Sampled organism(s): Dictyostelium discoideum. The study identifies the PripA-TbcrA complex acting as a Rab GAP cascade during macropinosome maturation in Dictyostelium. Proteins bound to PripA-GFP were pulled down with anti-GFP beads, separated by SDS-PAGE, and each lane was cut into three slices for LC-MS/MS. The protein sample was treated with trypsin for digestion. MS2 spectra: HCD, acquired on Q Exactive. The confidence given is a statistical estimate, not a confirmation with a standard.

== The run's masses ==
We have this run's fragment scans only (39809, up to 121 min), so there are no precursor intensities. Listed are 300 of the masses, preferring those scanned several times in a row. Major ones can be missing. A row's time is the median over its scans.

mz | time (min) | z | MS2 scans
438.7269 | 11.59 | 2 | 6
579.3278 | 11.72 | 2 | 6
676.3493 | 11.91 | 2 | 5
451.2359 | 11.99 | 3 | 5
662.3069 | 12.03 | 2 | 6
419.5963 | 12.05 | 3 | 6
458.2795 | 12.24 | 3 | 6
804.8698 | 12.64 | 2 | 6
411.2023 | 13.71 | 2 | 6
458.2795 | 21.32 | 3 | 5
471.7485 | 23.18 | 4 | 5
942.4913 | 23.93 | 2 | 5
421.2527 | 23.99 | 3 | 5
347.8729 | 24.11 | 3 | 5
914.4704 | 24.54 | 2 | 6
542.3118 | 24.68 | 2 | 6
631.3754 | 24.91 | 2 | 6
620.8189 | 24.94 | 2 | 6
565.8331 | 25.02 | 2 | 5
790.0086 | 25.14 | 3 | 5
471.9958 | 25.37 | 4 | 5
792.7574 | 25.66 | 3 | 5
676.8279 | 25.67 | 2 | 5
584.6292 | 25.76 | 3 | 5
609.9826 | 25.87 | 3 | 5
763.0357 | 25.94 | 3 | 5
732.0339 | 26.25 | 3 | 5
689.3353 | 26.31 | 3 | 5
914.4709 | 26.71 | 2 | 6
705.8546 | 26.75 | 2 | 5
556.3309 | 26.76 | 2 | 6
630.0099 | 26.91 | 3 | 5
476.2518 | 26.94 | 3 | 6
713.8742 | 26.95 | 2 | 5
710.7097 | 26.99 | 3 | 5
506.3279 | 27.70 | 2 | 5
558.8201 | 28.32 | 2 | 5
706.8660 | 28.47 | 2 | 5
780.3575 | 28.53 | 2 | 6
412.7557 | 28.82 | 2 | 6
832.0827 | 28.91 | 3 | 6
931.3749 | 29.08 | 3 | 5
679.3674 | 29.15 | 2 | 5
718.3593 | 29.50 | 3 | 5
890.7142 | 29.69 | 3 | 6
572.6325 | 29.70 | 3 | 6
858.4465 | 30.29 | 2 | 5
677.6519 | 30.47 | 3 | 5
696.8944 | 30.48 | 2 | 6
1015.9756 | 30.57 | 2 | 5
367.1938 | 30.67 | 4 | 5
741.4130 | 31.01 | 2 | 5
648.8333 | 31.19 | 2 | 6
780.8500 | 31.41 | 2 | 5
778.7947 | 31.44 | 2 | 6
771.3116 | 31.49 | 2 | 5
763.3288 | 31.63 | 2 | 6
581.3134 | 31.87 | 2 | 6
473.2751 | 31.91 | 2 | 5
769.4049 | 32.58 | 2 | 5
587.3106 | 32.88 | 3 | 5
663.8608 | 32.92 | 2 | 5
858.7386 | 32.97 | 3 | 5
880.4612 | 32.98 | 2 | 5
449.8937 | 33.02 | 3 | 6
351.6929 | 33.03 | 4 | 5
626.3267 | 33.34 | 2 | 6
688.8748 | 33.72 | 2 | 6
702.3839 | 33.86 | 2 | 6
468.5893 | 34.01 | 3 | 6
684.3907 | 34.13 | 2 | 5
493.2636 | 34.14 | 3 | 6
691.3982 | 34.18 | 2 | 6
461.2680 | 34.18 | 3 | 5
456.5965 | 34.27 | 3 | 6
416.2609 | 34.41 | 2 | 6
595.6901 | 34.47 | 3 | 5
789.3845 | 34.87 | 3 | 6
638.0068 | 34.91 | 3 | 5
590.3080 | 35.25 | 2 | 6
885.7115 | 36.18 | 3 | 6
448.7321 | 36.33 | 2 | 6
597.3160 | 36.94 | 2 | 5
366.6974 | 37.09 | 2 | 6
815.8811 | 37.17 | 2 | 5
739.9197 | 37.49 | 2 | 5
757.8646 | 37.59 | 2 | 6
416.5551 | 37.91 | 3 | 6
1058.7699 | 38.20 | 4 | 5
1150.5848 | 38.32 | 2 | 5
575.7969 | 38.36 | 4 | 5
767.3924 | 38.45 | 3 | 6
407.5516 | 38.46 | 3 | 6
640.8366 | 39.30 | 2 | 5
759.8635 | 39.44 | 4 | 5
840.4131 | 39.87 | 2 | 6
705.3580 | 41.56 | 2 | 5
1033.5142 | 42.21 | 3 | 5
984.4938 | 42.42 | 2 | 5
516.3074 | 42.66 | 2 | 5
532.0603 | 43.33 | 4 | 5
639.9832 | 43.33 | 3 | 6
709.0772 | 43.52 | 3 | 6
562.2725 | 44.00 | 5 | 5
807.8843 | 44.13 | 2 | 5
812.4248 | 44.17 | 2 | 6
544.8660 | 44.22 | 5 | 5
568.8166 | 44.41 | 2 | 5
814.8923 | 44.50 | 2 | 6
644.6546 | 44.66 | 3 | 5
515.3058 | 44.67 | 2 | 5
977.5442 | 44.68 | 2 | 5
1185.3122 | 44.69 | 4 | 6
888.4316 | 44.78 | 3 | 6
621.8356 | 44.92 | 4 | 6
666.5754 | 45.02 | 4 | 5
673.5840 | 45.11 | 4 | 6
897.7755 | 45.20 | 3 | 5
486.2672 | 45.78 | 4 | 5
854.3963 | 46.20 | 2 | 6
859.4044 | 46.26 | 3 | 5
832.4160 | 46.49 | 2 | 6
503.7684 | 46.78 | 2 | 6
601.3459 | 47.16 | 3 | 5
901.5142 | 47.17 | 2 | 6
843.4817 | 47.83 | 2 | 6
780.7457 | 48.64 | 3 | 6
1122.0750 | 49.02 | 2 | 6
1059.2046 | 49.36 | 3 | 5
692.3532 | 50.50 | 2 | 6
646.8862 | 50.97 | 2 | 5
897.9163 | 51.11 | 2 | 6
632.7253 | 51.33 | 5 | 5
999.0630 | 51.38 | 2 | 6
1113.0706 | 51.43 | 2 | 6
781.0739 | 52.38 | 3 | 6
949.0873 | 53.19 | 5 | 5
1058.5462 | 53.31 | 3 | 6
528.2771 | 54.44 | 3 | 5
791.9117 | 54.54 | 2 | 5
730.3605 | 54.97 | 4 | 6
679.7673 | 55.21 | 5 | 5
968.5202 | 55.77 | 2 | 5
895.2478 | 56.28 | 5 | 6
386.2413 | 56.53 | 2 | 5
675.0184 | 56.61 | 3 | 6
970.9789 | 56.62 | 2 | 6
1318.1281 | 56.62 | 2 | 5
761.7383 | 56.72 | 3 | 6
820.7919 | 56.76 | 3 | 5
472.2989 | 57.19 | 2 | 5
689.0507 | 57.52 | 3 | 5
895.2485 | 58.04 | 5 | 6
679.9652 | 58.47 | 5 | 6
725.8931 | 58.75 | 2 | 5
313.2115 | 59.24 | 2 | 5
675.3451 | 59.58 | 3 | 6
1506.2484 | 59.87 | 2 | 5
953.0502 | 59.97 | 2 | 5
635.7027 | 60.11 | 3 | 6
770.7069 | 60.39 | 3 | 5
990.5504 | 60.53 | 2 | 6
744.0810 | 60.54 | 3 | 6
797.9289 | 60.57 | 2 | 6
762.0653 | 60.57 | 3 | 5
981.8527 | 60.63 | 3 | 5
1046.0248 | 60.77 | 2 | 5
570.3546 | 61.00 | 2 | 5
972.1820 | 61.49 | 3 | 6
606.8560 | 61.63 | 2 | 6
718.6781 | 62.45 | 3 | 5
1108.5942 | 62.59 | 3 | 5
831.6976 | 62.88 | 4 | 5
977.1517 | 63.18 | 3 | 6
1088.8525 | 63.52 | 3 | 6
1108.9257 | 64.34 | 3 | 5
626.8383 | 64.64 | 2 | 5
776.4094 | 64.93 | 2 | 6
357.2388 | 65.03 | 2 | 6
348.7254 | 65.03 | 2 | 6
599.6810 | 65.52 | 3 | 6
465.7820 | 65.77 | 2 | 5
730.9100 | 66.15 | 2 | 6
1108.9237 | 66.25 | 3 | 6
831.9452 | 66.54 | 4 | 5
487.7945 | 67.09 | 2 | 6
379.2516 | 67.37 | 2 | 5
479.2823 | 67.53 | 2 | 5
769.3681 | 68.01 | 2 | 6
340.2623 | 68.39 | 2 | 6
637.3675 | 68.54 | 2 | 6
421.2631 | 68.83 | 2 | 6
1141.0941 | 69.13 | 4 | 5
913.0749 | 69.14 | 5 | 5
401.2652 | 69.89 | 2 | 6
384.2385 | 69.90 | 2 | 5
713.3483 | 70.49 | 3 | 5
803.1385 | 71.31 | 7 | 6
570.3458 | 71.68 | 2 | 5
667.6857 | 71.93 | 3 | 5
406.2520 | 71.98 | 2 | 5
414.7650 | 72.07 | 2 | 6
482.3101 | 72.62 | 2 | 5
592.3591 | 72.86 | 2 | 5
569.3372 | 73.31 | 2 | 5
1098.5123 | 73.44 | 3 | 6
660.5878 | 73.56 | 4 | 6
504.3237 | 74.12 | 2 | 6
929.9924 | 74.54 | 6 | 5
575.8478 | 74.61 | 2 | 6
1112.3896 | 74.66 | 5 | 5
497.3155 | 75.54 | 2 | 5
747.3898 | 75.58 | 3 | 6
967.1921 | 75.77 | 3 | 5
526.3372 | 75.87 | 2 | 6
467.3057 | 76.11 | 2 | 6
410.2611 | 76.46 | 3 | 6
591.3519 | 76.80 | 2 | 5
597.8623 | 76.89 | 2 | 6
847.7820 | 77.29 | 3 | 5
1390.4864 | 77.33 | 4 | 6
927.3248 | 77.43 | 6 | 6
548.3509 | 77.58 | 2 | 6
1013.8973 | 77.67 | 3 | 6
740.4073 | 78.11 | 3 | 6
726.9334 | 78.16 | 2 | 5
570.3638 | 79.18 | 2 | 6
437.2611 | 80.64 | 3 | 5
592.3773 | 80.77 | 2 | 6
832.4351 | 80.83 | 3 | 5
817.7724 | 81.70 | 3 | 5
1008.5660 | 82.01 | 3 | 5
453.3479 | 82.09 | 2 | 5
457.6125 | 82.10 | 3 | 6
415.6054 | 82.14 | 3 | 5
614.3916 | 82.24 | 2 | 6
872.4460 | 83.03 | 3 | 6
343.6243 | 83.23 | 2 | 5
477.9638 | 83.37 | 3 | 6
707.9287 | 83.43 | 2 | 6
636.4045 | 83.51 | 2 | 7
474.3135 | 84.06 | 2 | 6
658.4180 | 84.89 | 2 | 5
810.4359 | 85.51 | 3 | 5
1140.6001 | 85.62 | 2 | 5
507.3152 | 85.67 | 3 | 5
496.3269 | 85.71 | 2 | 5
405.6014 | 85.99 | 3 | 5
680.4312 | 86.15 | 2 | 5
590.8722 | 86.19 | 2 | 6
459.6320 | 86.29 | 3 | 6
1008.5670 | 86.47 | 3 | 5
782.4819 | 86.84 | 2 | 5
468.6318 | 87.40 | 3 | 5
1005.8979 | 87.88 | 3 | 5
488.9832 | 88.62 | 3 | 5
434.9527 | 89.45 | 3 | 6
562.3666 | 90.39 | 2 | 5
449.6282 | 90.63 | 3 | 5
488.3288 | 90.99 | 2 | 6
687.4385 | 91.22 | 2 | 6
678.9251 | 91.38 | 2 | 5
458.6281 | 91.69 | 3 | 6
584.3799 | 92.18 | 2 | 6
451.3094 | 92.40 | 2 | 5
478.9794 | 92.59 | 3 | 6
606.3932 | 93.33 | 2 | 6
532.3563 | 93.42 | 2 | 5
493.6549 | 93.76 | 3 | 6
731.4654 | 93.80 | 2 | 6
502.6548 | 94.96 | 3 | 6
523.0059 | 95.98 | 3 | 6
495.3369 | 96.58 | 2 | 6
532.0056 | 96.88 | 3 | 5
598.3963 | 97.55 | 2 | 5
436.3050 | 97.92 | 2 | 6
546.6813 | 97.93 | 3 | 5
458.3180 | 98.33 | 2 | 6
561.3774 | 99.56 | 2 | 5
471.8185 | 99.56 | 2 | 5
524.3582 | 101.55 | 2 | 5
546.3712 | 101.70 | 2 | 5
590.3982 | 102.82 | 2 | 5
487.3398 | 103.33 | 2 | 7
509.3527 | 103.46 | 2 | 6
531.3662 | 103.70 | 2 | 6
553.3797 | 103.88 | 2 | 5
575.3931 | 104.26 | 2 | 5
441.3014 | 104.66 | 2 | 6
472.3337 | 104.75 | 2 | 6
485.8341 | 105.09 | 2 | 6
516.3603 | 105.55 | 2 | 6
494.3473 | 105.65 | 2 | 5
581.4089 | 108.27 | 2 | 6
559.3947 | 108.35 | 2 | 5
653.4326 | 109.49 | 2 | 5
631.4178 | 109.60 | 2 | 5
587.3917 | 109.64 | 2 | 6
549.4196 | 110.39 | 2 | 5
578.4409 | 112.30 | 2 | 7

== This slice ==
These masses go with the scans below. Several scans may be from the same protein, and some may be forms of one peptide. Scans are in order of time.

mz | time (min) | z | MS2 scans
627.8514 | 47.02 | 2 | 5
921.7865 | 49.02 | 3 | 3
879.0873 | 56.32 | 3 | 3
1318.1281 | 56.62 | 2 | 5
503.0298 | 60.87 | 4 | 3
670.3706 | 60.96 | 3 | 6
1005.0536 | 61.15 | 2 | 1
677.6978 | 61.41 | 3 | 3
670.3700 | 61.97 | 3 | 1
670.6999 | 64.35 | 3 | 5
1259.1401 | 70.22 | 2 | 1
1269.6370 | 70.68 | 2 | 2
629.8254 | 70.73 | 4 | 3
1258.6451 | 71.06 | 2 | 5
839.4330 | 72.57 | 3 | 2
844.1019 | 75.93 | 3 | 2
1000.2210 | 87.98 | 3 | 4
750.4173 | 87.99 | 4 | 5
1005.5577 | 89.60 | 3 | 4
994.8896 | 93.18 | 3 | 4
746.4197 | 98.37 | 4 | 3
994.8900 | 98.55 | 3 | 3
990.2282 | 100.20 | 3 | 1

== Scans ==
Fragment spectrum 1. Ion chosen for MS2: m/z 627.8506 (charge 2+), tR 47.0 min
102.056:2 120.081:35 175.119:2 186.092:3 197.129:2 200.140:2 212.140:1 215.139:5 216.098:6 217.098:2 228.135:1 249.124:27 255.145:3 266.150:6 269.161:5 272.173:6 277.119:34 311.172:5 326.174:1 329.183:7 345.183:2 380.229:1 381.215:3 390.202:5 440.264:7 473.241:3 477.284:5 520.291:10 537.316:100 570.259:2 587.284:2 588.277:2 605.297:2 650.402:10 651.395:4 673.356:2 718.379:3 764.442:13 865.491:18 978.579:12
Peak annotations:
y1 +R	175.119
y2 +P	272.173
y4 +PA	440.264
y5 +P	537.316
y5++	269.161
y6 +I	650.402
y7 +N	764.442
y8 +T	865.491
y9 +L	978.579
b2 +FE	277.119
b3 +L	390.202
b5 +TN	605.297
b6 +I	718.379
y2-NH3	255.145
y5-NH3	520.291
b4-H2O	473.241
b5-H2O	587.284
a2	249.124
internal-LT-H2O	197.129
internal-NI-CO	200.140
internal-LT	215.139
internal-TN	216.098
internal-NI	228.135
internal-PPA	266.150
internal-LTN-H2O	311.172
internal-LTN	329.183
imm E	102.056
imm F	120.081
Best match: FELTNIPPAPR - near certain
Protein: Heat shock cognate 70 kDa protein 2 (hspE-1, Q557E0)

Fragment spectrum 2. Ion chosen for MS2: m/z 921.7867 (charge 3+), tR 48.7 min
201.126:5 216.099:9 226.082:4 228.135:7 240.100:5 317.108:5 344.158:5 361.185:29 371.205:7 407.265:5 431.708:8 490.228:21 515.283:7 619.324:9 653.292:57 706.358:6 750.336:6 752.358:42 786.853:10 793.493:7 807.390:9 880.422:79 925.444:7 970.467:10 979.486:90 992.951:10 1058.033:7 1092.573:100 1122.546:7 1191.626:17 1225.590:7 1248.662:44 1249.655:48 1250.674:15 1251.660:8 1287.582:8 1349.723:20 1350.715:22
Peak annotations:
y3 +GER	361.185
y4 +E	490.228
y5 +Y	653.292
y6 +V	752.358
y7 +Q	880.422
y8 +V	979.486
y9 +L	1092.573
y11 +GV	1248.662
y12 +T	1349.723
b3 +KNQ	371.205
b5 +TF	619.324
b6 +S	706.358
b8 +TY	970.467
b14++	786.853
y3-NH3	344.158
y7-H2O++	431.708
internal-VQ	228.135
internal-SDN	317.108
y11 13C	1249.655
y12 13C	1350.715
Best match: KNQTFSTYSDNQTGVLVQVYEGER - near certain
Protein: Heat shock cognate 70 kDa protein 2 (hspE-1, Q557E0)

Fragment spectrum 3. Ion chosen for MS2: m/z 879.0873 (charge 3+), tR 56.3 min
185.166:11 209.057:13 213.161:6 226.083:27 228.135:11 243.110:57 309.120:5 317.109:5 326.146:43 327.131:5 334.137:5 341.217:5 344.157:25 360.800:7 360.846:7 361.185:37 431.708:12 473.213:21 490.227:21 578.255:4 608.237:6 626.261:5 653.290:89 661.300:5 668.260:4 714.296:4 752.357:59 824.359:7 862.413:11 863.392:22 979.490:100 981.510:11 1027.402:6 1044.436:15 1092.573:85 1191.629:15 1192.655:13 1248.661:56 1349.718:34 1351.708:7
Against scan 2, the neutral mass is about 128.10 Da lighter. Recurring here: scan 2's y3, y4, y5, y6, y8, y9, y11 and y12. Moved by the same mass: that scan's b3 to 243.110 (b2 here), b6 to 578.255 (b5 here).
Peak annotations:
y3 +GER	361.185
y4 +E	490.227
y5 +Y	653.290
y6 +V	752.357
y8 +VQ	979.490
y9 +L	1092.573
y10 +V	1191.629
y11 +G	1248.661
y12 +T	1349.718
b2 +NQ	243.110
b3 +T	344.157
b5 +FS	578.255
b9	1044.436
y7-H2O	862.413
y7-NH3	863.392
y7-H2O++	431.708
b2-NH3	226.083
b3-H2O	326.146
b3-NH3	327.131
b4-H2O	473.213
b6-H2O	661.300
b7-H2O	824.359
b9-NH3	1027.402
internal-VL-CO	185.166
internal-VL	213.161
internal-VQ	228.135
internal-SDN	317.109
internal-LVQ	341.217
Best match: NQTFSTYSDNQTGVLVQVYEGER - near certain
Protein: Heat shock cognate 70 kDa protein 2 (hspE-1, Q557E0)

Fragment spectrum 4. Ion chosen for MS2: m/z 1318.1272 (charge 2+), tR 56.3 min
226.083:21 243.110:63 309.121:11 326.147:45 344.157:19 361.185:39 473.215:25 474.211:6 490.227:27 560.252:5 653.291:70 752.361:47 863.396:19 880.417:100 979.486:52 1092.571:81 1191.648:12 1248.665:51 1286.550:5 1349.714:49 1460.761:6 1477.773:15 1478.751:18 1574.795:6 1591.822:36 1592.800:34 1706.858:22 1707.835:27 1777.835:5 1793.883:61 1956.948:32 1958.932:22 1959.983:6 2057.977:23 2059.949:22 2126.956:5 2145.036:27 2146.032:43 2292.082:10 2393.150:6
Same neutral mass as scan 3, in a different charge state and at about the same time. Recurring here: that scan's y4, y5, y6, y8, y9, y10, y11 and y12.
Peak annotations:
y3 +GER	361.185
y4 +E	490.227
y5 +Y	653.291
y6 +V	752.361
y7 +Q	880.417
y8 +V	979.486
y9 +L	1092.571
y10 +V	1191.648
y11 +G	1248.665
y12 +T	1349.714
y13 +Q	1477.773
y14 +N	1591.822
y15 +D	1706.858
y16 +S	1793.883
y17 +Y	1956.948
y18 +T	2057.977
y19 +S	2145.036
y20 +F	2292.082
y21 +T	2393.150
b2 +NQ	243.110
b3 +T	344.157
b11	1286.550
b19	2146.032
y7-NH3	863.396
y13-NH3	1460.761
y14-NH3	1574.795
b2-NH3	226.083
b3-H2O	326.147
b4-H2O	473.215
b5-H2O	560.252
Best match: NQTFSTYSDNQTGVLVQVYEGER - near certain
Protein: Heat shock cognate 70 kDa protein 2 (hspE-1, Q557E0)

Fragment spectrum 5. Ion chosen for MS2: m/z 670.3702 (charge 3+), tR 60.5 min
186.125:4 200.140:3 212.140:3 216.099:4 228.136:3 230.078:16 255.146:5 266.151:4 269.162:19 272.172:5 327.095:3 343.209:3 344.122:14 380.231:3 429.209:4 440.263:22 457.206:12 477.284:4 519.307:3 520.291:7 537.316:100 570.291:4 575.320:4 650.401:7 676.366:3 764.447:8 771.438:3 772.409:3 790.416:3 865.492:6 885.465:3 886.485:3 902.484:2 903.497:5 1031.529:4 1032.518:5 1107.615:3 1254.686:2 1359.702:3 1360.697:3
Compared with scan 1, the neutral mass is about 754.40 Da heavier. Shared peaks include scan 1's y2, y4, y5, y5++, y6, y7 and y8. Moved by the same mass: scan 1's b2 to 1031.529 (b9 here), b5 to 1359.702 (b12 here).
Peak annotations:
y2 +PR	272.172
y3 +A	343.209
y4 +P	440.263
y5 +P	537.316
y5++	269.162
y6 +I	650.401
y7 +N	764.447
y8 +T	865.492
y10 +EL	1107.615
y11 +F	1254.686
b2 +DN	230.078
b3 +N	344.122
b4 +L	457.206
b5 +L	570.291
b8 +GKF	902.484
b9 +E	1031.529
b12 +LTN	1359.702
y2-NH3	255.146
y5-NH3	520.291
b3-NH3	327.095
a4	429.209
internal-GK	186.125
internal-NL-CO	200.140
internal-TN	216.099
internal-NL	228.136
internal-PPA	266.151
b12 13C	1360.697
Best match: DNNLLGKFELTNIPPAPR - near certain
Protein: Heat shock cognate 70 kDa protein 2 (hspE-1, Q557E0)

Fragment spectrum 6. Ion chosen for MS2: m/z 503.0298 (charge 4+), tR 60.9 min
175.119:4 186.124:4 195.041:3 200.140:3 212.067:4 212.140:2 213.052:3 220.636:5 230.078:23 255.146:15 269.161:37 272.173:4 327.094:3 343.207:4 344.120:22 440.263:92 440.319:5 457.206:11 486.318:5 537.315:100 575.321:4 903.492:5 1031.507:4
Same neutral mass as scan 5, in a different charge state and at about the same time. Shared peaks include that scan's b2, b3, b4, y2, y3, y4, y5 and y5++.
Peak annotations:
y1 +R	175.119
y2 +P	272.173
y3 +A	343.207
y4 +P	440.263
y4++	220.636
y5 +P	537.315
y5++	269.161
b2 +DN	230.078
b3 +N	344.120
b4 +L	457.206
y2-NH3	255.146
b2-H2O	212.067
b2-NH3	213.052
b3-NH3	327.094
internal-GK	186.124
Best match: DNNLLGKFELTNIPPAPR - near certain
Protein: Heat shock cognate 70 kDa protein 2 (hspE-1, Q557E0)

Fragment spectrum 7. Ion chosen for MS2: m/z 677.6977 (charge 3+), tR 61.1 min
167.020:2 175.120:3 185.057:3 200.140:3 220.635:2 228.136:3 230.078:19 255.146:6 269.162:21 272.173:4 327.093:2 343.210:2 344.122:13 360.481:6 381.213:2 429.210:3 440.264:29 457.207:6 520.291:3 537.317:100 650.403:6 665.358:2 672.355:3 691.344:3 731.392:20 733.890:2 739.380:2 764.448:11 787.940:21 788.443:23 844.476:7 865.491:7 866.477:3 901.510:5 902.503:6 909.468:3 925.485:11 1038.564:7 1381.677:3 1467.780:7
Against scan 6, the neutral mass is about 21.98 Da heavier. Recurring here: scan 6's b4, y1, y2, y3, y4, y4++, y5 and y5++.
Peak annotations:
y1 +R	175.120
y2 +P	272.173
y3 +A	343.210
y4 +P	440.264
y4++	220.635
y5 +P	537.317
y5++	269.162
y6 +I	650.403
y7 +N	764.448
y8 +T	865.491
y13++	731.392
y14++ +L	787.940
y15++ +L	844.476
y16++ +N	901.510
b2 +DN	230.078
b3 +N	344.122
b4 +L	457.207
b12	1381.677
b12++	691.344
y2-NH3	255.146
y5-NH3	520.291
b3-NH3	327.093
a4	429.210
internal-NL-CO	200.140
internal-NL	228.136
y14++ 13C	788.443
Best match: DNNLLGKFELTNIPPAPR plus a sodium ion in place of a proton (+21.982 Da), site not determined - very likely
Protein: Heat shock cognate 70 kDa protein 2 (hspE-1, Q557E0)

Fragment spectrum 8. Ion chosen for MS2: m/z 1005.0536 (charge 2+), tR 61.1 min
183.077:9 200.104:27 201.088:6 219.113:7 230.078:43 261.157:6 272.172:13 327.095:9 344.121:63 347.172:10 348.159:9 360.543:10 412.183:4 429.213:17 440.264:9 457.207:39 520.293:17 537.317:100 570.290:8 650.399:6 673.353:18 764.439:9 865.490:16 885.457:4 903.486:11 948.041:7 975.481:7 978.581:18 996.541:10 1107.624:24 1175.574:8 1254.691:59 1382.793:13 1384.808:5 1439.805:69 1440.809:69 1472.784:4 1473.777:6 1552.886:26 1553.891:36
Same neutral mass as scan 6, at another charge and at about the same time. Shared peaks include that scan's b2, b3, b4, y2, y4 and y5.
Peak annotations:
y2 +PR	272.172
y4 +PA	440.264
y5 +P	537.317
y6 +I	650.399
y7 +N	764.439
y8 +T	865.490
y9 +L	978.581
y10 +E	1107.624
y11 +F	1254.691
y12 +K	1382.793
y13 +G	1439.805
y14 +L	1552.886
b2 +DN	230.078
b3 +N	344.121
b4 +L	457.207
b5 +L	570.290
b13	1472.784
y5-NH3	520.293
b3-NH3	327.095
b8-NH3	885.457
a4	429.213
p-NH3++	996.541
y13 13C	1440.809
b13 13C	1473.777
y14 13C	1553.891
Best match: DNNLLGKFELTNIPPAPR - near certain
Protein: Heat shock cognate 70 kDa protein 2 (hspE-1, Q557E0)

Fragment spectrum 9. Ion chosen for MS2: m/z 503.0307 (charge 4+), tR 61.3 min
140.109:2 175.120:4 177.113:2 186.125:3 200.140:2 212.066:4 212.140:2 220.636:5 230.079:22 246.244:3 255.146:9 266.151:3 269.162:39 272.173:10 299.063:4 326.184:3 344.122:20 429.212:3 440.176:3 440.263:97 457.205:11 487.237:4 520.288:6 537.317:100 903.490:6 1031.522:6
The same neutral mass as scan 8, at another charge and at about the same time. Recurring here: that scan's b2, b3, b4, y2, y4 and y5.
Peak annotations:
y1 +R	175.120
y2 +P	272.173
y4 +PA	440.263
y4++	220.636
y5 +P	537.317
y5++	269.162
b2 +DN	230.079
b3 +N	344.122
b4 +L	457.205
b9	1031.522
y2-NH3	255.146
y3-NH3	326.184
y5-NH3	520.288
b2-H2O	212.066
b4-NH3	440.176
a4	429.212
internal-GK	186.125
internal-PPA	266.151
Best match: DNNLLGKFELTNIPPAPR - very likely
Protein: Heat shock cognate 70 kDa protein 2 (hspE-1, Q557E0)

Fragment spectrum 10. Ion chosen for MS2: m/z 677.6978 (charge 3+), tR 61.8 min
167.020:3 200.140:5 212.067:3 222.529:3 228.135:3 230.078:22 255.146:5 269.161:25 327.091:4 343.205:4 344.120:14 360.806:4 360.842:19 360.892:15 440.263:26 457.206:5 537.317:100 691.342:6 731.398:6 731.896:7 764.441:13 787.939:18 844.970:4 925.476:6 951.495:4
Same precursor as scan 7. The peaks in common include that scan's b4, b12++, y4, y5, y5++, y7, y13++ and y14++.
Peak annotations:
y4	440.263
y5 +P	537.317
y5++	269.161
y7 +NI	764.441
y13++	731.398
y14++ +L	787.939
b2 +DN	230.078
b3 +N	344.120
b4 +L	457.206
b12++	691.342
y2-NH3	255.146
b2-H2O	212.067
b3-NH3	327.091
internal-NL-CO	200.140
internal-NL	228.135
y13++ 13C	731.896
Best match: DNNLLGKFELTNIPPAPR and a sodium ion in place of a proton (+21.982 Da), position not fixed by the fragments - very likely
Protein: Heat shock cognate 70 kDa protein 2 (hspE-1, Q557E0)

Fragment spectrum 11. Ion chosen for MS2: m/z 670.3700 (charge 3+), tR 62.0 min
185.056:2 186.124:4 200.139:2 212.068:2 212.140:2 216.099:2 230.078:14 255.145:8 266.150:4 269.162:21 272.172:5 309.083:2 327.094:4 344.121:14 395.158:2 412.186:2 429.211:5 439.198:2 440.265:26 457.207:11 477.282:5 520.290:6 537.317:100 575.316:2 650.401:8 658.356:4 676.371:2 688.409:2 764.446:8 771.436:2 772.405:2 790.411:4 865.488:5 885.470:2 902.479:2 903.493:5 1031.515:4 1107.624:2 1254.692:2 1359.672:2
Same precursor as scan 5. The peaks in common include scan 5's y4, y5, y5++, y6, y7, y8, y10 and y11.
Peak annotations:
y2 +PR	272.172
y4 +PA	440.265
y5 +P	537.317
y5++	269.162
y6 +I	650.401
y7 +N	764.446
y8 +T	865.488
y10 +EL	1107.624
y11 +F	1254.692
b2 +DN	230.078
b3 +N	344.121
b4 +L	457.207
b8	902.479
b9 +E	1031.515
y2-NH3	255.145
y5-NH3	520.290
b2-H2O	212.068
b3-NH3	327.094
b4-H2O	439.198
a4	429.211
internal-GK	186.124
internal-TN	216.099
internal-PPA	266.150
Best match: DNNLLGKFELTNIPPAPR - near certain
Protein: Heat shock cognate 70 kDa protein 2 (hspE-1, Q557E0)

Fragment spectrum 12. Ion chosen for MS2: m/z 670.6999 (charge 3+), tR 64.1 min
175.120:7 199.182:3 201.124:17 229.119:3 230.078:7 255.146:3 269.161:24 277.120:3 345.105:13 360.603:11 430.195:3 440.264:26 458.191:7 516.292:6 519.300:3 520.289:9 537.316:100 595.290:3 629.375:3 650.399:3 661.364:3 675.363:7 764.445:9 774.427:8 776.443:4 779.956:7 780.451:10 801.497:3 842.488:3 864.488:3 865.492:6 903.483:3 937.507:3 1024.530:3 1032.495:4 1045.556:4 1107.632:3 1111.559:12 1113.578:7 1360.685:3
Relative to scan 9, this peptide measures about 0.98 Da heavier. Shared peaks include scan 9's b2, y1, y4, y5 and y5++. Shifted by that mass: that scan's b3 to 345.105, b4 to 458.191, b9 to 1032.495.
Peak annotations:
y1 +R	175.120
y4 +PAP	440.264
y5 +P	537.316
y5++	269.161
y6 +I	650.399
y7 +N	764.445
y8 +T	865.492
b2 +DN	230.078
b3 +N[Deamidated]	345.105
b4 +L	458.191
b9	1032.495
b12 +LTN	1360.685
y2-NH3	255.146
y5-NH3	520.289
a4	430.195
internal-N[Deamidated]L-CO	201.124
internal-N[Deamidated]L	229.119
internal-FE	277.120
Best match: DNN[Deamidated]LLGKFELTNIPPAPR - very likely
Protein: Heat shock cognate 70 kDa protein 2 (hspE-1, Q557E0)

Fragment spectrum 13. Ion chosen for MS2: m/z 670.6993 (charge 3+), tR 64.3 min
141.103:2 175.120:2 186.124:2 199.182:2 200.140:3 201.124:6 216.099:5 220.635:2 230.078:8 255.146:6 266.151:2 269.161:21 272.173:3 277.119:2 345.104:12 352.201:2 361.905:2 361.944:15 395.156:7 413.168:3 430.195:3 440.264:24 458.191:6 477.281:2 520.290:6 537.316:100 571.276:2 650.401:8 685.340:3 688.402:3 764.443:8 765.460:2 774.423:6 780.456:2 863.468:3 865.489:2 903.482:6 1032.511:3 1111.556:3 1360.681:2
The same precursor as scan 12 and at about the same time. Recurring here: scan 12's b12, y1, y4, y5, y5++, y6, y7 and y8.
Peak annotations:
y1 +R	175.120
y2 +P	272.173
y4 +PA	440.264
y4++	220.635
y5 +P	537.316
y5++	269.161
y6 +I	650.401
y7 +N	764.443
y8 +T	865.489
b2 +DN	230.078
b3 +N[Deamidated]	345.104
b4 +L	458.191
b5 +L	571.276
b9	1032.511
b12 +LTN	1360.681
y2-NH3	255.146
y5-NH3	520.290
a4	430.195
internal-GK	186.124
internal-TN	216.099
internal-PPA	266.151
internal-FE	277.119
Best match: DNN[Deamidated]LLGKFELTNIPPAPR - very likely
Protein: Heat shock cognate 70 kDa protein 2 (hspE-1, Q557E0)

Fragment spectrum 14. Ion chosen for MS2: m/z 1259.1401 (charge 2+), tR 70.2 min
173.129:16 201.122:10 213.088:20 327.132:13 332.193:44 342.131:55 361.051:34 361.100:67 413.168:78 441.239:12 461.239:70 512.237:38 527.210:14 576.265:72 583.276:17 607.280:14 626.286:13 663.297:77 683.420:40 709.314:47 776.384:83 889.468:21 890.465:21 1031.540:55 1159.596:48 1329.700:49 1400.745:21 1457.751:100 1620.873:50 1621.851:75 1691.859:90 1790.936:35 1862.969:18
Peak annotations:
y4	332.193
y5 +E	461.239
y6 +N[Deamidated]	576.265
y7 +S	663.297
y8 +L	776.384
y9 +I	889.468
y11 +AA	1031.540
y12 +Q	1159.596
y14 +AV	1329.700
y15 +A	1400.745
y16 +G	1457.751
y18 +AY	1691.859
y19 +V	1790.936
b2 +SI	201.122
b7-H2O	709.314
a2	173.129
internal-PD	213.088
internal-NPD	327.132
internal-PDE	342.131
internal-PDEA	413.168
internal-PDEAV	512.237
internal-PDEAVA	583.276
y9 13C	890.465
Best match: SINPDEAVAYGAAVQAAILSN[Deamidated]EGGAK - near certain
Protein: Heat shock cognate 70 kDa protein 2 (hspE-1, Q557E0) (or a close relative)

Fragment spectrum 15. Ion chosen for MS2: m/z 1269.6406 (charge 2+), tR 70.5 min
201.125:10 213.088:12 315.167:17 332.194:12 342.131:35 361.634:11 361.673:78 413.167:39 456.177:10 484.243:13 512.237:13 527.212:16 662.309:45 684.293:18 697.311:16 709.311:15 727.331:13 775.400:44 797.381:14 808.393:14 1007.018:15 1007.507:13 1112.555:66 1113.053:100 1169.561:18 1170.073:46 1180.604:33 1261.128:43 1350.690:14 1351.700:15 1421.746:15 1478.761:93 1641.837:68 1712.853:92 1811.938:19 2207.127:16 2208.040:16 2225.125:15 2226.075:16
Peak annotations:
y4	332.194
y7 +SNE[Cation:Na]	684.293
y8 +L	797.381
y12	1180.604
y14 +AV	1350.690
y15 +A	1421.746
y16 +G	1478.761
y17 +Y	1641.837
y18 +A	1712.853
y19 +V	1811.938
y23++	1112.555
y24++ +N	1169.561
b2 +SI	201.125
b3 +N	315.167
b7	727.331
b7-H2O	709.311
b8-H2O	808.393
p-NH3++	1261.128
internal-PD	213.088
internal-PDE	342.131
internal-PDEA	413.167
internal-NPDE	456.177
internal-PDEAV	512.237
y23++ 13C	1113.053
y14 13C	1351.700
Best match: SINPDEAVAYGAAVQAAILSNEGGAK and a sodium ion in place of a proton (+21.982 Da), position not fixed by the fragments - toss-up
Protein: Heat shock cognate 70 kDa protein 2 (hspE-1, Q557E0) (or a close relative), if the peptide is right

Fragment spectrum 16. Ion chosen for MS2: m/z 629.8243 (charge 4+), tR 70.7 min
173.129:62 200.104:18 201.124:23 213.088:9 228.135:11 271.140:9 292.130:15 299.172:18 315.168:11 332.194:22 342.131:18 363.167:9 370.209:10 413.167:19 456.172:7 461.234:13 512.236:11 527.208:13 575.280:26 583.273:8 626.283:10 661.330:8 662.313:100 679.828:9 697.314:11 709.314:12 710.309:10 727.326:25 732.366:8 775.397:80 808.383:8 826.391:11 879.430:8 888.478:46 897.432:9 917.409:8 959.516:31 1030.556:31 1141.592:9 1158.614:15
Against scan 14, the neutral mass is about 1.00 Da lighter. Recurring here: scan 14's b2, y4 and y5. Shifted by that mass: scan 14's y6 to 575.280, y7 to 662.313, y8 to 775.397, y9 to 888.478, y11 to 1030.556.
Peak annotations:
y4	332.194
y5 +E	461.234
y6 +N	575.280
y7 +S	662.313
y8 +L	775.397
y9 +I	888.478
y10 +A	959.516
y11 +A	1030.556
y12 +Q	1158.614
b2 +SI	201.124
b3 +N	315.168
b7	727.326
b8 +V	826.391
b9 +A	897.432
y12-NH3	1141.592
b7-H2O	709.314
b8-H2O	808.383
b9-H2O	879.430
a2	173.129
internal-QA	200.104
internal-PD	213.088
internal-IN	228.135
internal-QAA	271.140
internal-AYG	292.130
internal-AVQ	299.172
internal-PDE	342.131
internal-AYGA	363.167
internal-AAVQ	370.209
internal-PDEA	413.167
internal-NPDE	456.172
internal-PDEAV	512.236
internal-PDEAVA	583.273
Best match: SINPDEAVAYGAAVQAAILSNEGGAK - near certain
Protein: Heat shock cognate 70 kDa protein 2 (hspE-1, Q557E0) (or a close relative)

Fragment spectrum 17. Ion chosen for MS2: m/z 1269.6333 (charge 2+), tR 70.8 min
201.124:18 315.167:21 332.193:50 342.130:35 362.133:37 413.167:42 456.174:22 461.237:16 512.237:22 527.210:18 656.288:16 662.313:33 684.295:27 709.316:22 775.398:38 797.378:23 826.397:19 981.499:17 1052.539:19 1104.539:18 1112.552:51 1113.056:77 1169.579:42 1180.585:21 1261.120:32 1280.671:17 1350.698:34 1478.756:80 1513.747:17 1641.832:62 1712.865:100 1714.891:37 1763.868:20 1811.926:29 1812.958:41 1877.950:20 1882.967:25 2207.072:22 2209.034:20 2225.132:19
Peak annotations: none
Best match: unassigned

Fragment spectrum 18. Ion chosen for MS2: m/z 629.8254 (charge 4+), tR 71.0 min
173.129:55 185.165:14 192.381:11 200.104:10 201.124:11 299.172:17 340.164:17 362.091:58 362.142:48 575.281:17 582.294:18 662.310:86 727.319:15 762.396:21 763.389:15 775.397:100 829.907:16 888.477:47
The same precursor as scan 16 and at about the same time. The peaks in common include scan 16's b2, b7, y6, y7, y8 and y9.
Peak annotations:
y6	575.281
y7 +S	662.310
y8 +L	775.397
y9 +I	888.477
b2 +SI	201.124
b7	727.319
a2	173.129
internal-QA	200.104
internal-AVQ	299.172
Best match: SINPDEAVAYGAAVQAAILSNEGGAK - toss-up
Protein: Heat shock cognate 70 kDa protein 2 (hspE-1, Q557E0) (or a close relative), if the peptide is right

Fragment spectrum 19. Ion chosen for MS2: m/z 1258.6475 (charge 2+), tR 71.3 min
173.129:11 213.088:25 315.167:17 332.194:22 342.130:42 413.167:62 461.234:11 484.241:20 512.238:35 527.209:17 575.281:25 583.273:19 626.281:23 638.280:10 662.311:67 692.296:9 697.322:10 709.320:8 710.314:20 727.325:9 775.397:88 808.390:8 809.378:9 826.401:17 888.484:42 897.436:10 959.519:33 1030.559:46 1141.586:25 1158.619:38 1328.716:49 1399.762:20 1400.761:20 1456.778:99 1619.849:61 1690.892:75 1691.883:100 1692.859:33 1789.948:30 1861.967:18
Same neutral mass as scan 16, in a different charge state. The peaks in common include scan 16's y5, y6, y7, y8, y9, y10, y11 and y12.
Peak annotations:
y4	332.194
y5 +E	461.234
y6 +N	575.281
y7 +S	662.311
y8 +L	775.397
y9 +I	888.484
y10 +A	959.519
y11 +A	1030.559
y12 +Q	1158.619
y14 +AV	1328.716
y15 +A	1399.762
y16 +G	1456.778
y17 +Y	1619.849
y18 +A	1690.892
y19 +V	1789.948
b3 +SIN	315.167
b7	727.325
b8 +V	826.401
b9 +A	897.436
y12-NH3	1141.586
b6-H2O	638.280
b7-H2O	709.320
b8-H2O	808.390
b8-NH3	809.378
a2	173.129
internal-PD	213.088
internal-PDE	342.130
internal-PDEA	413.167
internal-PDEAV	512.238
internal-PDEAVA	583.273
y15 13C	1400.761
y18 13C	1691.883
Best match: SINPDEAVAYGAAVQAAILSNEGGAK - near certain
Protein: Heat shock cognate 70 kDa protein 2 (hspE-1, Q557E0) (or a close relative)

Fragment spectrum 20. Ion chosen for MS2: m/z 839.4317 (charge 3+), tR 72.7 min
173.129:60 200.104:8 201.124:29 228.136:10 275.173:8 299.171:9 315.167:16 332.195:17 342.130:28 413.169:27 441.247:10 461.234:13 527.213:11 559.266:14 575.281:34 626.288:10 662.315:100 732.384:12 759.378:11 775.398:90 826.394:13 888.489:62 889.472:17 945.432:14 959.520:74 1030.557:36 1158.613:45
The same neutral mass as scan 16, at another charge, but 2 min later. The peaks in common include scan 16's y5, y6, y7, y8, y9, y10, y11 and y12.
Peak annotations:
y3 +GAK	275.173
y4 +G	332.195
y5 +E	461.234
y6 +N	575.281
y7 +S	662.315
y8 +L	775.398
y9 +I	888.489
y10 +A	959.520
y11 +A	1030.557
y12 +Q	1158.613
b2 +SI	201.124
b3 +N	315.167
b8	826.394
a2	173.129
internal-QA	200.104
internal-IN	228.136
internal-AVQ	299.171
internal-PDE	342.130
internal-PDEA	413.169
Best match: SINPDEAVAYGAAVQAAILSNEGGAK - near certain
Protein: Heat shock cognate 70 kDa protein 2 (hspE-1, Q557E0) (or a close relative)

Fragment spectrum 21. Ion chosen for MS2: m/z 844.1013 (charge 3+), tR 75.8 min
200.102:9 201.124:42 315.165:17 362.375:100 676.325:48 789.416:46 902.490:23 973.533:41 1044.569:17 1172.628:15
Peak annotations:
y7	676.325
y8 +L	789.416
y9 +I	902.490
y10 +A	973.533
y11 +A	1044.569
y12 +Q	1172.628
b2 +SI	201.124
b3 +N	315.165
internal-QA	200.102
Best match: SINPDEAVAYGAAVQAAILSNE[Methyl]GGAK - long shot
Protein: Heat shock cognate 70 kDa protein 2 (hspE-1, Q557E0) (or a close relative), if the peptide is right

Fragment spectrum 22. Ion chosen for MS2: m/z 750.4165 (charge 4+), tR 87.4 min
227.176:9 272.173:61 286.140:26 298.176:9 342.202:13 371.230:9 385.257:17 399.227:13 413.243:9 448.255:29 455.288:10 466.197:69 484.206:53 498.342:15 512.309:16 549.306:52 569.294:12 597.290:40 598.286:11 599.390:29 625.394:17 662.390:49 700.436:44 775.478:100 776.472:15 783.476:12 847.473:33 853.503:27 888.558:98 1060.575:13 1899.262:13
Peak annotations:
y2 +PR	272.173
y3 +I	385.257
y4 +L	498.342
y5 +T	599.390
y6 +T	700.436
y7 +M[Oxidation]	847.473
b3 +VAD	286.140
b4 +L	399.227
b5 +L	512.309
b6 +L	625.394
b8 +LD	853.503
y7-CH4SO	783.476
a4	371.230
internal-PLS	298.176
internal-DLL	342.202
internal-ADLL	413.243
internal-DLLL	455.288
Best match: VADLLLLDVAPLSM[Oxidation]GLETAGGVM[Oxidation]TTLIPR - toss-up; or VADILLLDVAPLSM[Oxidation]GLETAGGVM[Oxidation]TTLIPR - toss-up
Protein: Heat shock cognate 70 kDa protein 2 (hspE-1, Q557E0) (or a close relative)

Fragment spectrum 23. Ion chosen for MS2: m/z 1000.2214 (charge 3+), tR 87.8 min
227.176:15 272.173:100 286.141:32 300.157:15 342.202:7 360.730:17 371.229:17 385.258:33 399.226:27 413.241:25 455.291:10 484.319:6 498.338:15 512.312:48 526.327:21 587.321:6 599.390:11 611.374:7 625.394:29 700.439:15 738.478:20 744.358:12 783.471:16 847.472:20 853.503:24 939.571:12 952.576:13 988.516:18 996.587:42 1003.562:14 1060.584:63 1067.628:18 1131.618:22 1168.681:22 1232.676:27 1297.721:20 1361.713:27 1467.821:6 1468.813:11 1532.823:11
Peak annotations:
y2 +PR	272.173
y3 +I	385.258
y4 +L	498.338
y5 +T	599.390
y6 +T	700.439
y7 +M[Oxidation]	847.472
y9 +GV	1003.562
y10 +G	1060.584
y11 +A	1131.618
y12 +T	1232.676
y13 +E	1361.713
y19++	988.516
b3 +VAD	286.141
b4 +L	399.226
b5 +L	512.312
b6 +L	625.394
b7 +L	738.478
b8 +D	853.503
b9 +V	952.576
b14	1467.821
y7-CH4SO	783.471
y9-CH4SO	939.571
y10-CH4SO	996.587
y11-CH4SO	1067.628
y13-CH4SO	1297.721
a4	371.229
internal-LL	227.176
internal-ADL	300.157
internal-DLL	342.202
internal-ADLL	413.241
internal-DLLL	455.291
Best match: VADLLLLDVAPLSM[Oxidation]GLETAGGVM[Oxidation]TTLIPR - toss-up; or VADILLLDVAPLSM[Oxidation]GLETAGGVM[Oxidation]TTLIPR - toss-up
Protein: Heat shock cognate 70 kDa protein 2 (hspE-1, Q557E0) (or a close relative)

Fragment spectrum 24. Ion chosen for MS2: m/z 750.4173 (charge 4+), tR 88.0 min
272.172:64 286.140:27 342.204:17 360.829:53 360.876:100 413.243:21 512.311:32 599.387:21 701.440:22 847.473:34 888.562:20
Peak annotations:
y2 +PR	272.172
y5 +TLI	599.387
y7 +M[Oxidation]T	847.473
b3 +VAD	286.140
b5 +LL	512.311
internal-DLL	342.204
internal-ADLL	413.243
Best match: VADLLLLDVAPLSM[Oxidation]GLETAGGVM[Oxidation]TTLIPR - long shot; or VADILLLDVAPLSM[Oxidation]GLETAGGVM[Oxidation]TTLIPR - long shot
Protein: Heat shock cognate 70 kDa protein 2 (hspE-1, Q557E0) (or a close relative), if the peptide is right

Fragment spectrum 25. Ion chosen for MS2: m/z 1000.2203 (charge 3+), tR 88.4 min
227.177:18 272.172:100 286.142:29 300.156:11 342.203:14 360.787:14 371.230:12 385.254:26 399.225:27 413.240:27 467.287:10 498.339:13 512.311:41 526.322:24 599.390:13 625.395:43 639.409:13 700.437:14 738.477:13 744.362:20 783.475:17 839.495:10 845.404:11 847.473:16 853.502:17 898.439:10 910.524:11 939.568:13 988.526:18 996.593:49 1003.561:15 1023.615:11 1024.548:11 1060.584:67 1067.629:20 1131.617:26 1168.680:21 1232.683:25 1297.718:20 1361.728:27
Peak annotations:
y2 +PR	272.172
y3 +I	385.254
y4 +L	498.339
y5 +T	599.390
y6 +T	700.437
y7 +M[Oxidation]	847.473
y9 +GV	1003.561
y10 +G	1060.584
y11 +A	1131.617
y12 +T	1232.683
y13 +E	1361.728
y19++	988.526
b3 +VAD	286.142
b4 +L	399.225
b5 +L	512.311
b6 +L	625.395
b7 +L	738.477
b8 +D	853.502
b10 +VA	1023.615
y6-NH3++	342.203
y7-CH4SO	783.475
y9-CH4SO	939.568
y10-CH4SO	996.593
y11-CH4SO	1067.629
y13-CH4SO	1297.718
a4	371.230
internal-LL	227.177
internal-ADL	300.156
internal-ADLL	413.240
Best match: VADLLLLDVAPLSM[Oxidation]GLETAGGVM[Oxidation]TTLIPR - toss-up; or VADILLLDVAPLSM[Oxidation]GLETAGGVM[Oxidation]TTLIPR - toss-up
Protein: Heat shock cognate 70 kDa protein 2 (hspE-1, Q557E0) (or a close relative)

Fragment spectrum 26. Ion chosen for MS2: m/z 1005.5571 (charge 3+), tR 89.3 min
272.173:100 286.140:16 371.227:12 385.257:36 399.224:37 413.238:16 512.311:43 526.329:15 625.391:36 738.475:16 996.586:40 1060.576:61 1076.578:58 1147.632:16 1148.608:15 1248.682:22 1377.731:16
Peak annotations:
y2 +PR	272.173
y3 +I	385.257
y10	1076.578
y11 +A	1147.632
y12 +T	1248.682
b3 +VAD	286.140
b4 +L	399.224
b5 +L	512.311
b6 +L	625.391
b7 +L	738.475
a4	371.227
internal-ADLL	413.238
Best match: VADLLLLDVAPLSM[Oxidation]GLETAGGVM[Dioxidation]TTLIPR - long shot; or VADILLLDVAPLSM[Oxidation]GLETAGGVM[Dioxidation]TTLIPR - long shot
Protein: Heat shock cognate 70 kDa protein 2 (hspE-1, Q557E0) (or a close relative), if the peptide is right

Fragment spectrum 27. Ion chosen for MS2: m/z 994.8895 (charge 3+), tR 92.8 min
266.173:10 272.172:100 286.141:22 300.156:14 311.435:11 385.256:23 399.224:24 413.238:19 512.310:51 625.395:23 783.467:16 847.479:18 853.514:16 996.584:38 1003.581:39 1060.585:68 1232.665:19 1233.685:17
Peak annotations:
y2 +PR	272.172
y3 +I	385.256
y7	847.479
y10 +GGV	1060.585
y12 +TA	1232.665
b3 +VAD	286.141
b4 +L	399.224
b5 +L	512.310
b6 +L	625.395
b8 +LD	853.514
y10-CH4SO	996.584
internal-ADL	300.156
internal-ADLL	413.238
Best match: VADLLLLDVAPLSMGLETAGGVM[Oxidation]TTLIPR - toss-up; or VADILLLDVAPLSMGLETAGGVM[Oxidation]TTLIPR - toss-up
Protein: Heat shock cognate 70 kDa protein 2 (hspE-1, Q557E0) (or a close relative)

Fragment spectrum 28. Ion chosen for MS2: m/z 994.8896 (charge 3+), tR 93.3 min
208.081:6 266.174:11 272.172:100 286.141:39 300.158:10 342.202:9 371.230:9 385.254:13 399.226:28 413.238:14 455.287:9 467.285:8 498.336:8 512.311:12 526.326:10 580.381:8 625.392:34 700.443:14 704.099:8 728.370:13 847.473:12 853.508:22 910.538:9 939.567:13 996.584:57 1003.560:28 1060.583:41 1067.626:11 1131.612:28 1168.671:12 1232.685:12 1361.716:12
Peak annotations:
y2 +PR	272.172
y3 +I	385.254
y4 +L	498.336
y6 +TT	700.443
y7 +M[Oxidation]	847.473
y9 +GV	1003.560
y10 +G	1060.583
y11 +A	1131.612
y12 +T	1232.685
y13 +E	1361.716
b3 +VAD	286.141
b4 +L	399.226
b5 +L	512.311
b6 +L	625.392
b8 +LD	853.508
y6-NH3++	342.202
y9-CH4SO	939.567
y10-CH4SO	996.584
y11-CH4SO	1067.626
y12-CH4SO	1168.671
a4	371.230
internal-ADL	300.158
internal-ADLL	413.238
internal-DLLL	455.287
Best match: VADLLLLDVAPLSMGLETAGGVM[Oxidation]TTLIPR - toss-up; or VADILLLDVAPLSMGLETAGGVM[Oxidation]TTLIPR - toss-up
Protein: Heat shock cognate 70 kDa protein 2 (hspE-1, Q557E0) (or a close relative)

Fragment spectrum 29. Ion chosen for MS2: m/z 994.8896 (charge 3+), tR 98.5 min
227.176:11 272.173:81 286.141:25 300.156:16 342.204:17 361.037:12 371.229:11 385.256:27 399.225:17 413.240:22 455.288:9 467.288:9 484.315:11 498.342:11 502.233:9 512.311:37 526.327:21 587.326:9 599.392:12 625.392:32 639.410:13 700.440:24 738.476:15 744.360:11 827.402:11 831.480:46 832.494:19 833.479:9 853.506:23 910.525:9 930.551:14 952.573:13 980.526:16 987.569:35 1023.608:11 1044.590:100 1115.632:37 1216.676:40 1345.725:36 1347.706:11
Peak annotations:
y2 +PR	272.173
y3 +I	385.256
y4 +L	498.342
y5 +T	599.392
y6 +T	700.440
y7 +M	831.480
y8 +V	930.551
y9 +G	987.569
y10 +G	1044.590
y11 +A	1115.632
y12 +T	1216.676
y13 +E	1345.725
y19++	980.526
b3 +VAD	286.141
b4 +L	399.225
b5 +L	512.311
b6 +L	625.392
b7 +L	738.476
b8 +D	853.506
b9 +V	952.573
b10 +A	1023.608
a4	371.229
a5	484.315
internal-LL	227.176
internal-ADL	300.156
internal-DLL	342.204
internal-ADLL	413.240
internal-DLLL	455.288
internal-PLSM[Oxidation]G	502.233
Best match: VADLLLLDVAPLSM[Oxidation]GLETAGGVMTTLIPR - toss-up; or VADILLLDVAPLSM[Oxidation]GLETAGGVMTTLIPR - toss-up
Protein: Heat shock cognate 70 kDa protein 2 (hspE-1, Q557E0) (or a close relative)

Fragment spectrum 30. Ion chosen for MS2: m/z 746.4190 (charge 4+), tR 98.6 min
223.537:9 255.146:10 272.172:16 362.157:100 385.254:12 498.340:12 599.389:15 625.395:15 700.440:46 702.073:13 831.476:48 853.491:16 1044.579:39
Peak annotations:
y2 +PR	272.172
y3 +I	385.254
y4 +L	498.340
y5 +T	599.389
y6 +T	700.440
y7 +M	831.476
y10 +GGV	1044.579
b6	625.395
b8 +LD	853.491
y2-NH3	255.146
Best match: VADLLLLDVAPLSM[Oxidation]GLETAGGVMTTLIPR - toss-up; or VADILLLDVAPLSM[Oxidation]GLETAGGVMTTLIPR - toss-up
Protein: Heat shock cognate 70 kDa protein 2 (hspE-1, Q557E0) (or a close relative)

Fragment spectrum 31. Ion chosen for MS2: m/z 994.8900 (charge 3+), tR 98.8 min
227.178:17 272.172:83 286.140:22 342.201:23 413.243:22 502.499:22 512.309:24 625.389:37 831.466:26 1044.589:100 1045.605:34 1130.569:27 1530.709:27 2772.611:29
Peak annotations:
y2 +PR	272.172
y10	1044.589
b3 +VAD	286.140
b5 +LL	512.309
b6 +L	625.389
internal-DLL	342.201
internal-ADLL	413.243
Best match: VADLLLLDVAPLSM[Oxidation]GLETAGGVMTTLIPR - long shot; or VADILLLDVAPLSM[Oxidation]GLETAGGVMTTLIPR - long shot
Protein: Heat shock cognate 70 kDa protein 2 (hspE-1, Q557E0) (or a close relative), if the peptide is right

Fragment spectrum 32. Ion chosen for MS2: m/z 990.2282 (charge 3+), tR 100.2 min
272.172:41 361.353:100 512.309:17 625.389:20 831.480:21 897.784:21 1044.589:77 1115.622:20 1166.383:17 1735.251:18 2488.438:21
Peak annotations:
y2 +PR	272.172
y7	831.480
y10 +GGV	1044.589
y11 +A	1115.622
b5	512.309
b6 +L	625.389
Best match: VADLLLLDVAPLSMGLETAGGVMTTLIPR at M+2 - long shot; or VADILLLDVAPLSMGLETAGGVMTTLIPR at M+2 - long shot
Protein: Heat shock cognate 70 kDa protein 2 (hspE-1, Q557E0) (or a close relative), if the peptide is right

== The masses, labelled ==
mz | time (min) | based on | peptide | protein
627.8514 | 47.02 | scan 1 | FELTNIPPAPR | hspE-1
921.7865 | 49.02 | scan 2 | KNQTFSTYSDNQTGVLVQVYEGER | hspE-1
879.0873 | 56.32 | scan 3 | NQTFSTYSDNQTGVLVQVYEGER | hspE-1
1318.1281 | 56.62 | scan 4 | NQTFSTYSDNQTGVLVQVYEGER | hspE-1
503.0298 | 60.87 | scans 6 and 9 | DNNLLGKFELTNIPPAPR | hspE-1
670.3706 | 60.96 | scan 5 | DNNLLGKFELTNIPPAPR | hspE-1
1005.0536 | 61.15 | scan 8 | DNNLLGKFELTNIPPAPR | hspE-1
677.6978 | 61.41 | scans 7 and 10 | DNNLLGKFELTNIPPAPR with a sodium ion in place of a proton (+21.982 Da) (unlocalised) | hspE-1
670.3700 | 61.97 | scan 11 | DNNLLGKFELTNIPPAPR | hspE-1
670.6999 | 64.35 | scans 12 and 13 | DNN[Deamidated]LLGKFELTNIPPAPR | hspE-1
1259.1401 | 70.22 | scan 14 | SINPDEAVAYGAAVQAAILSN[Deamidated]EGGAK | hspE-1 (or a close relative)
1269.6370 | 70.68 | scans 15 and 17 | SINPDEAVAYGAAVQAAILSNEGGAK and a sodium ion in place of a proton (+21.982 Da), position not fixed by the fragments (only a guess) | hspE-1 (or a close relative), if the peptide is right
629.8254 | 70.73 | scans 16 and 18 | SINPDEAVAYGAAVQAAILSNEGGAK | hspE-1 (or a close relative)
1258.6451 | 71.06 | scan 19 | SINPDEAVAYGAAVQAAILSNEGGAK | hspE-1 (or a close relative)
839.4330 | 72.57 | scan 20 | SINPDEAVAYGAAVQAAILSNEGGAK | hspE-1 (or a close relative)
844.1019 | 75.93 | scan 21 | SINPDEAVAYGAAVQAAILSNE[Methyl]GGAK (only a guess) | hspE-1 (or a close relative), if the peptide is right
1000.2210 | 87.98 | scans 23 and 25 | VADLLLLDVAPLSM[Oxidation]GLETAGGVM[Oxidation]TTLIPR (I or L uncertain) | hspE-1 (or a close relative)
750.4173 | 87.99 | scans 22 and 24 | VADLLLLDVAPLSM[Oxidation]GLETAGGVM[Oxidation]TTLIPR (I or L uncertain) | hspE-1 (or a close relative)
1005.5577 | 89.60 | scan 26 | VADLLLLDVAPLSM[Oxidation]GLETAGGVM[Dioxidation]TTLIPR (only a guess) | hspE-1 (or a close relative), if the peptide is right
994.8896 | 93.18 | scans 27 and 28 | VADLLLLDVAPLSMGLETAGGVM[Oxidation]TTLIPR (I or L uncertain) | hspE-1 (or a close relative)
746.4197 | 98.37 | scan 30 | VADLLLLDVAPLSM[Oxidation]GLETAGGVMTTLIPR (I or L uncertain) | hspE-1 (or a close relative)
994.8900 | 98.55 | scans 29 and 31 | VADLLLLDVAPLSM[Oxidation]GLETAGGVMTTLIPR (I or L uncertain) | hspE-1 (or a close relative)
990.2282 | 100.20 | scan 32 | VADLLLLDVAPLSMGLETAGGVMTTLIPR at M+2 (only a guess) | hspE-1 (or a close relative), if the peptide is right

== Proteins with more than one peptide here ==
- Scans 1, 2, 3, 4, 5, 6, 7, 8, 9, 10, 11, 12, 13, 14, 16, 19, 20, 22, 23, 25, 27, 28, 29 and 30: 6 peptides of Heat shock cognate 70 kDa protein 2 (hspE-1, Q557E0). These scans cover residues 361-415, 423-446 and 451-468 of its 632 residues. 2 of the peptides could also come from a close relative. Scans 15, 18, 21, 24, 26, 31 and 32 may belong here too.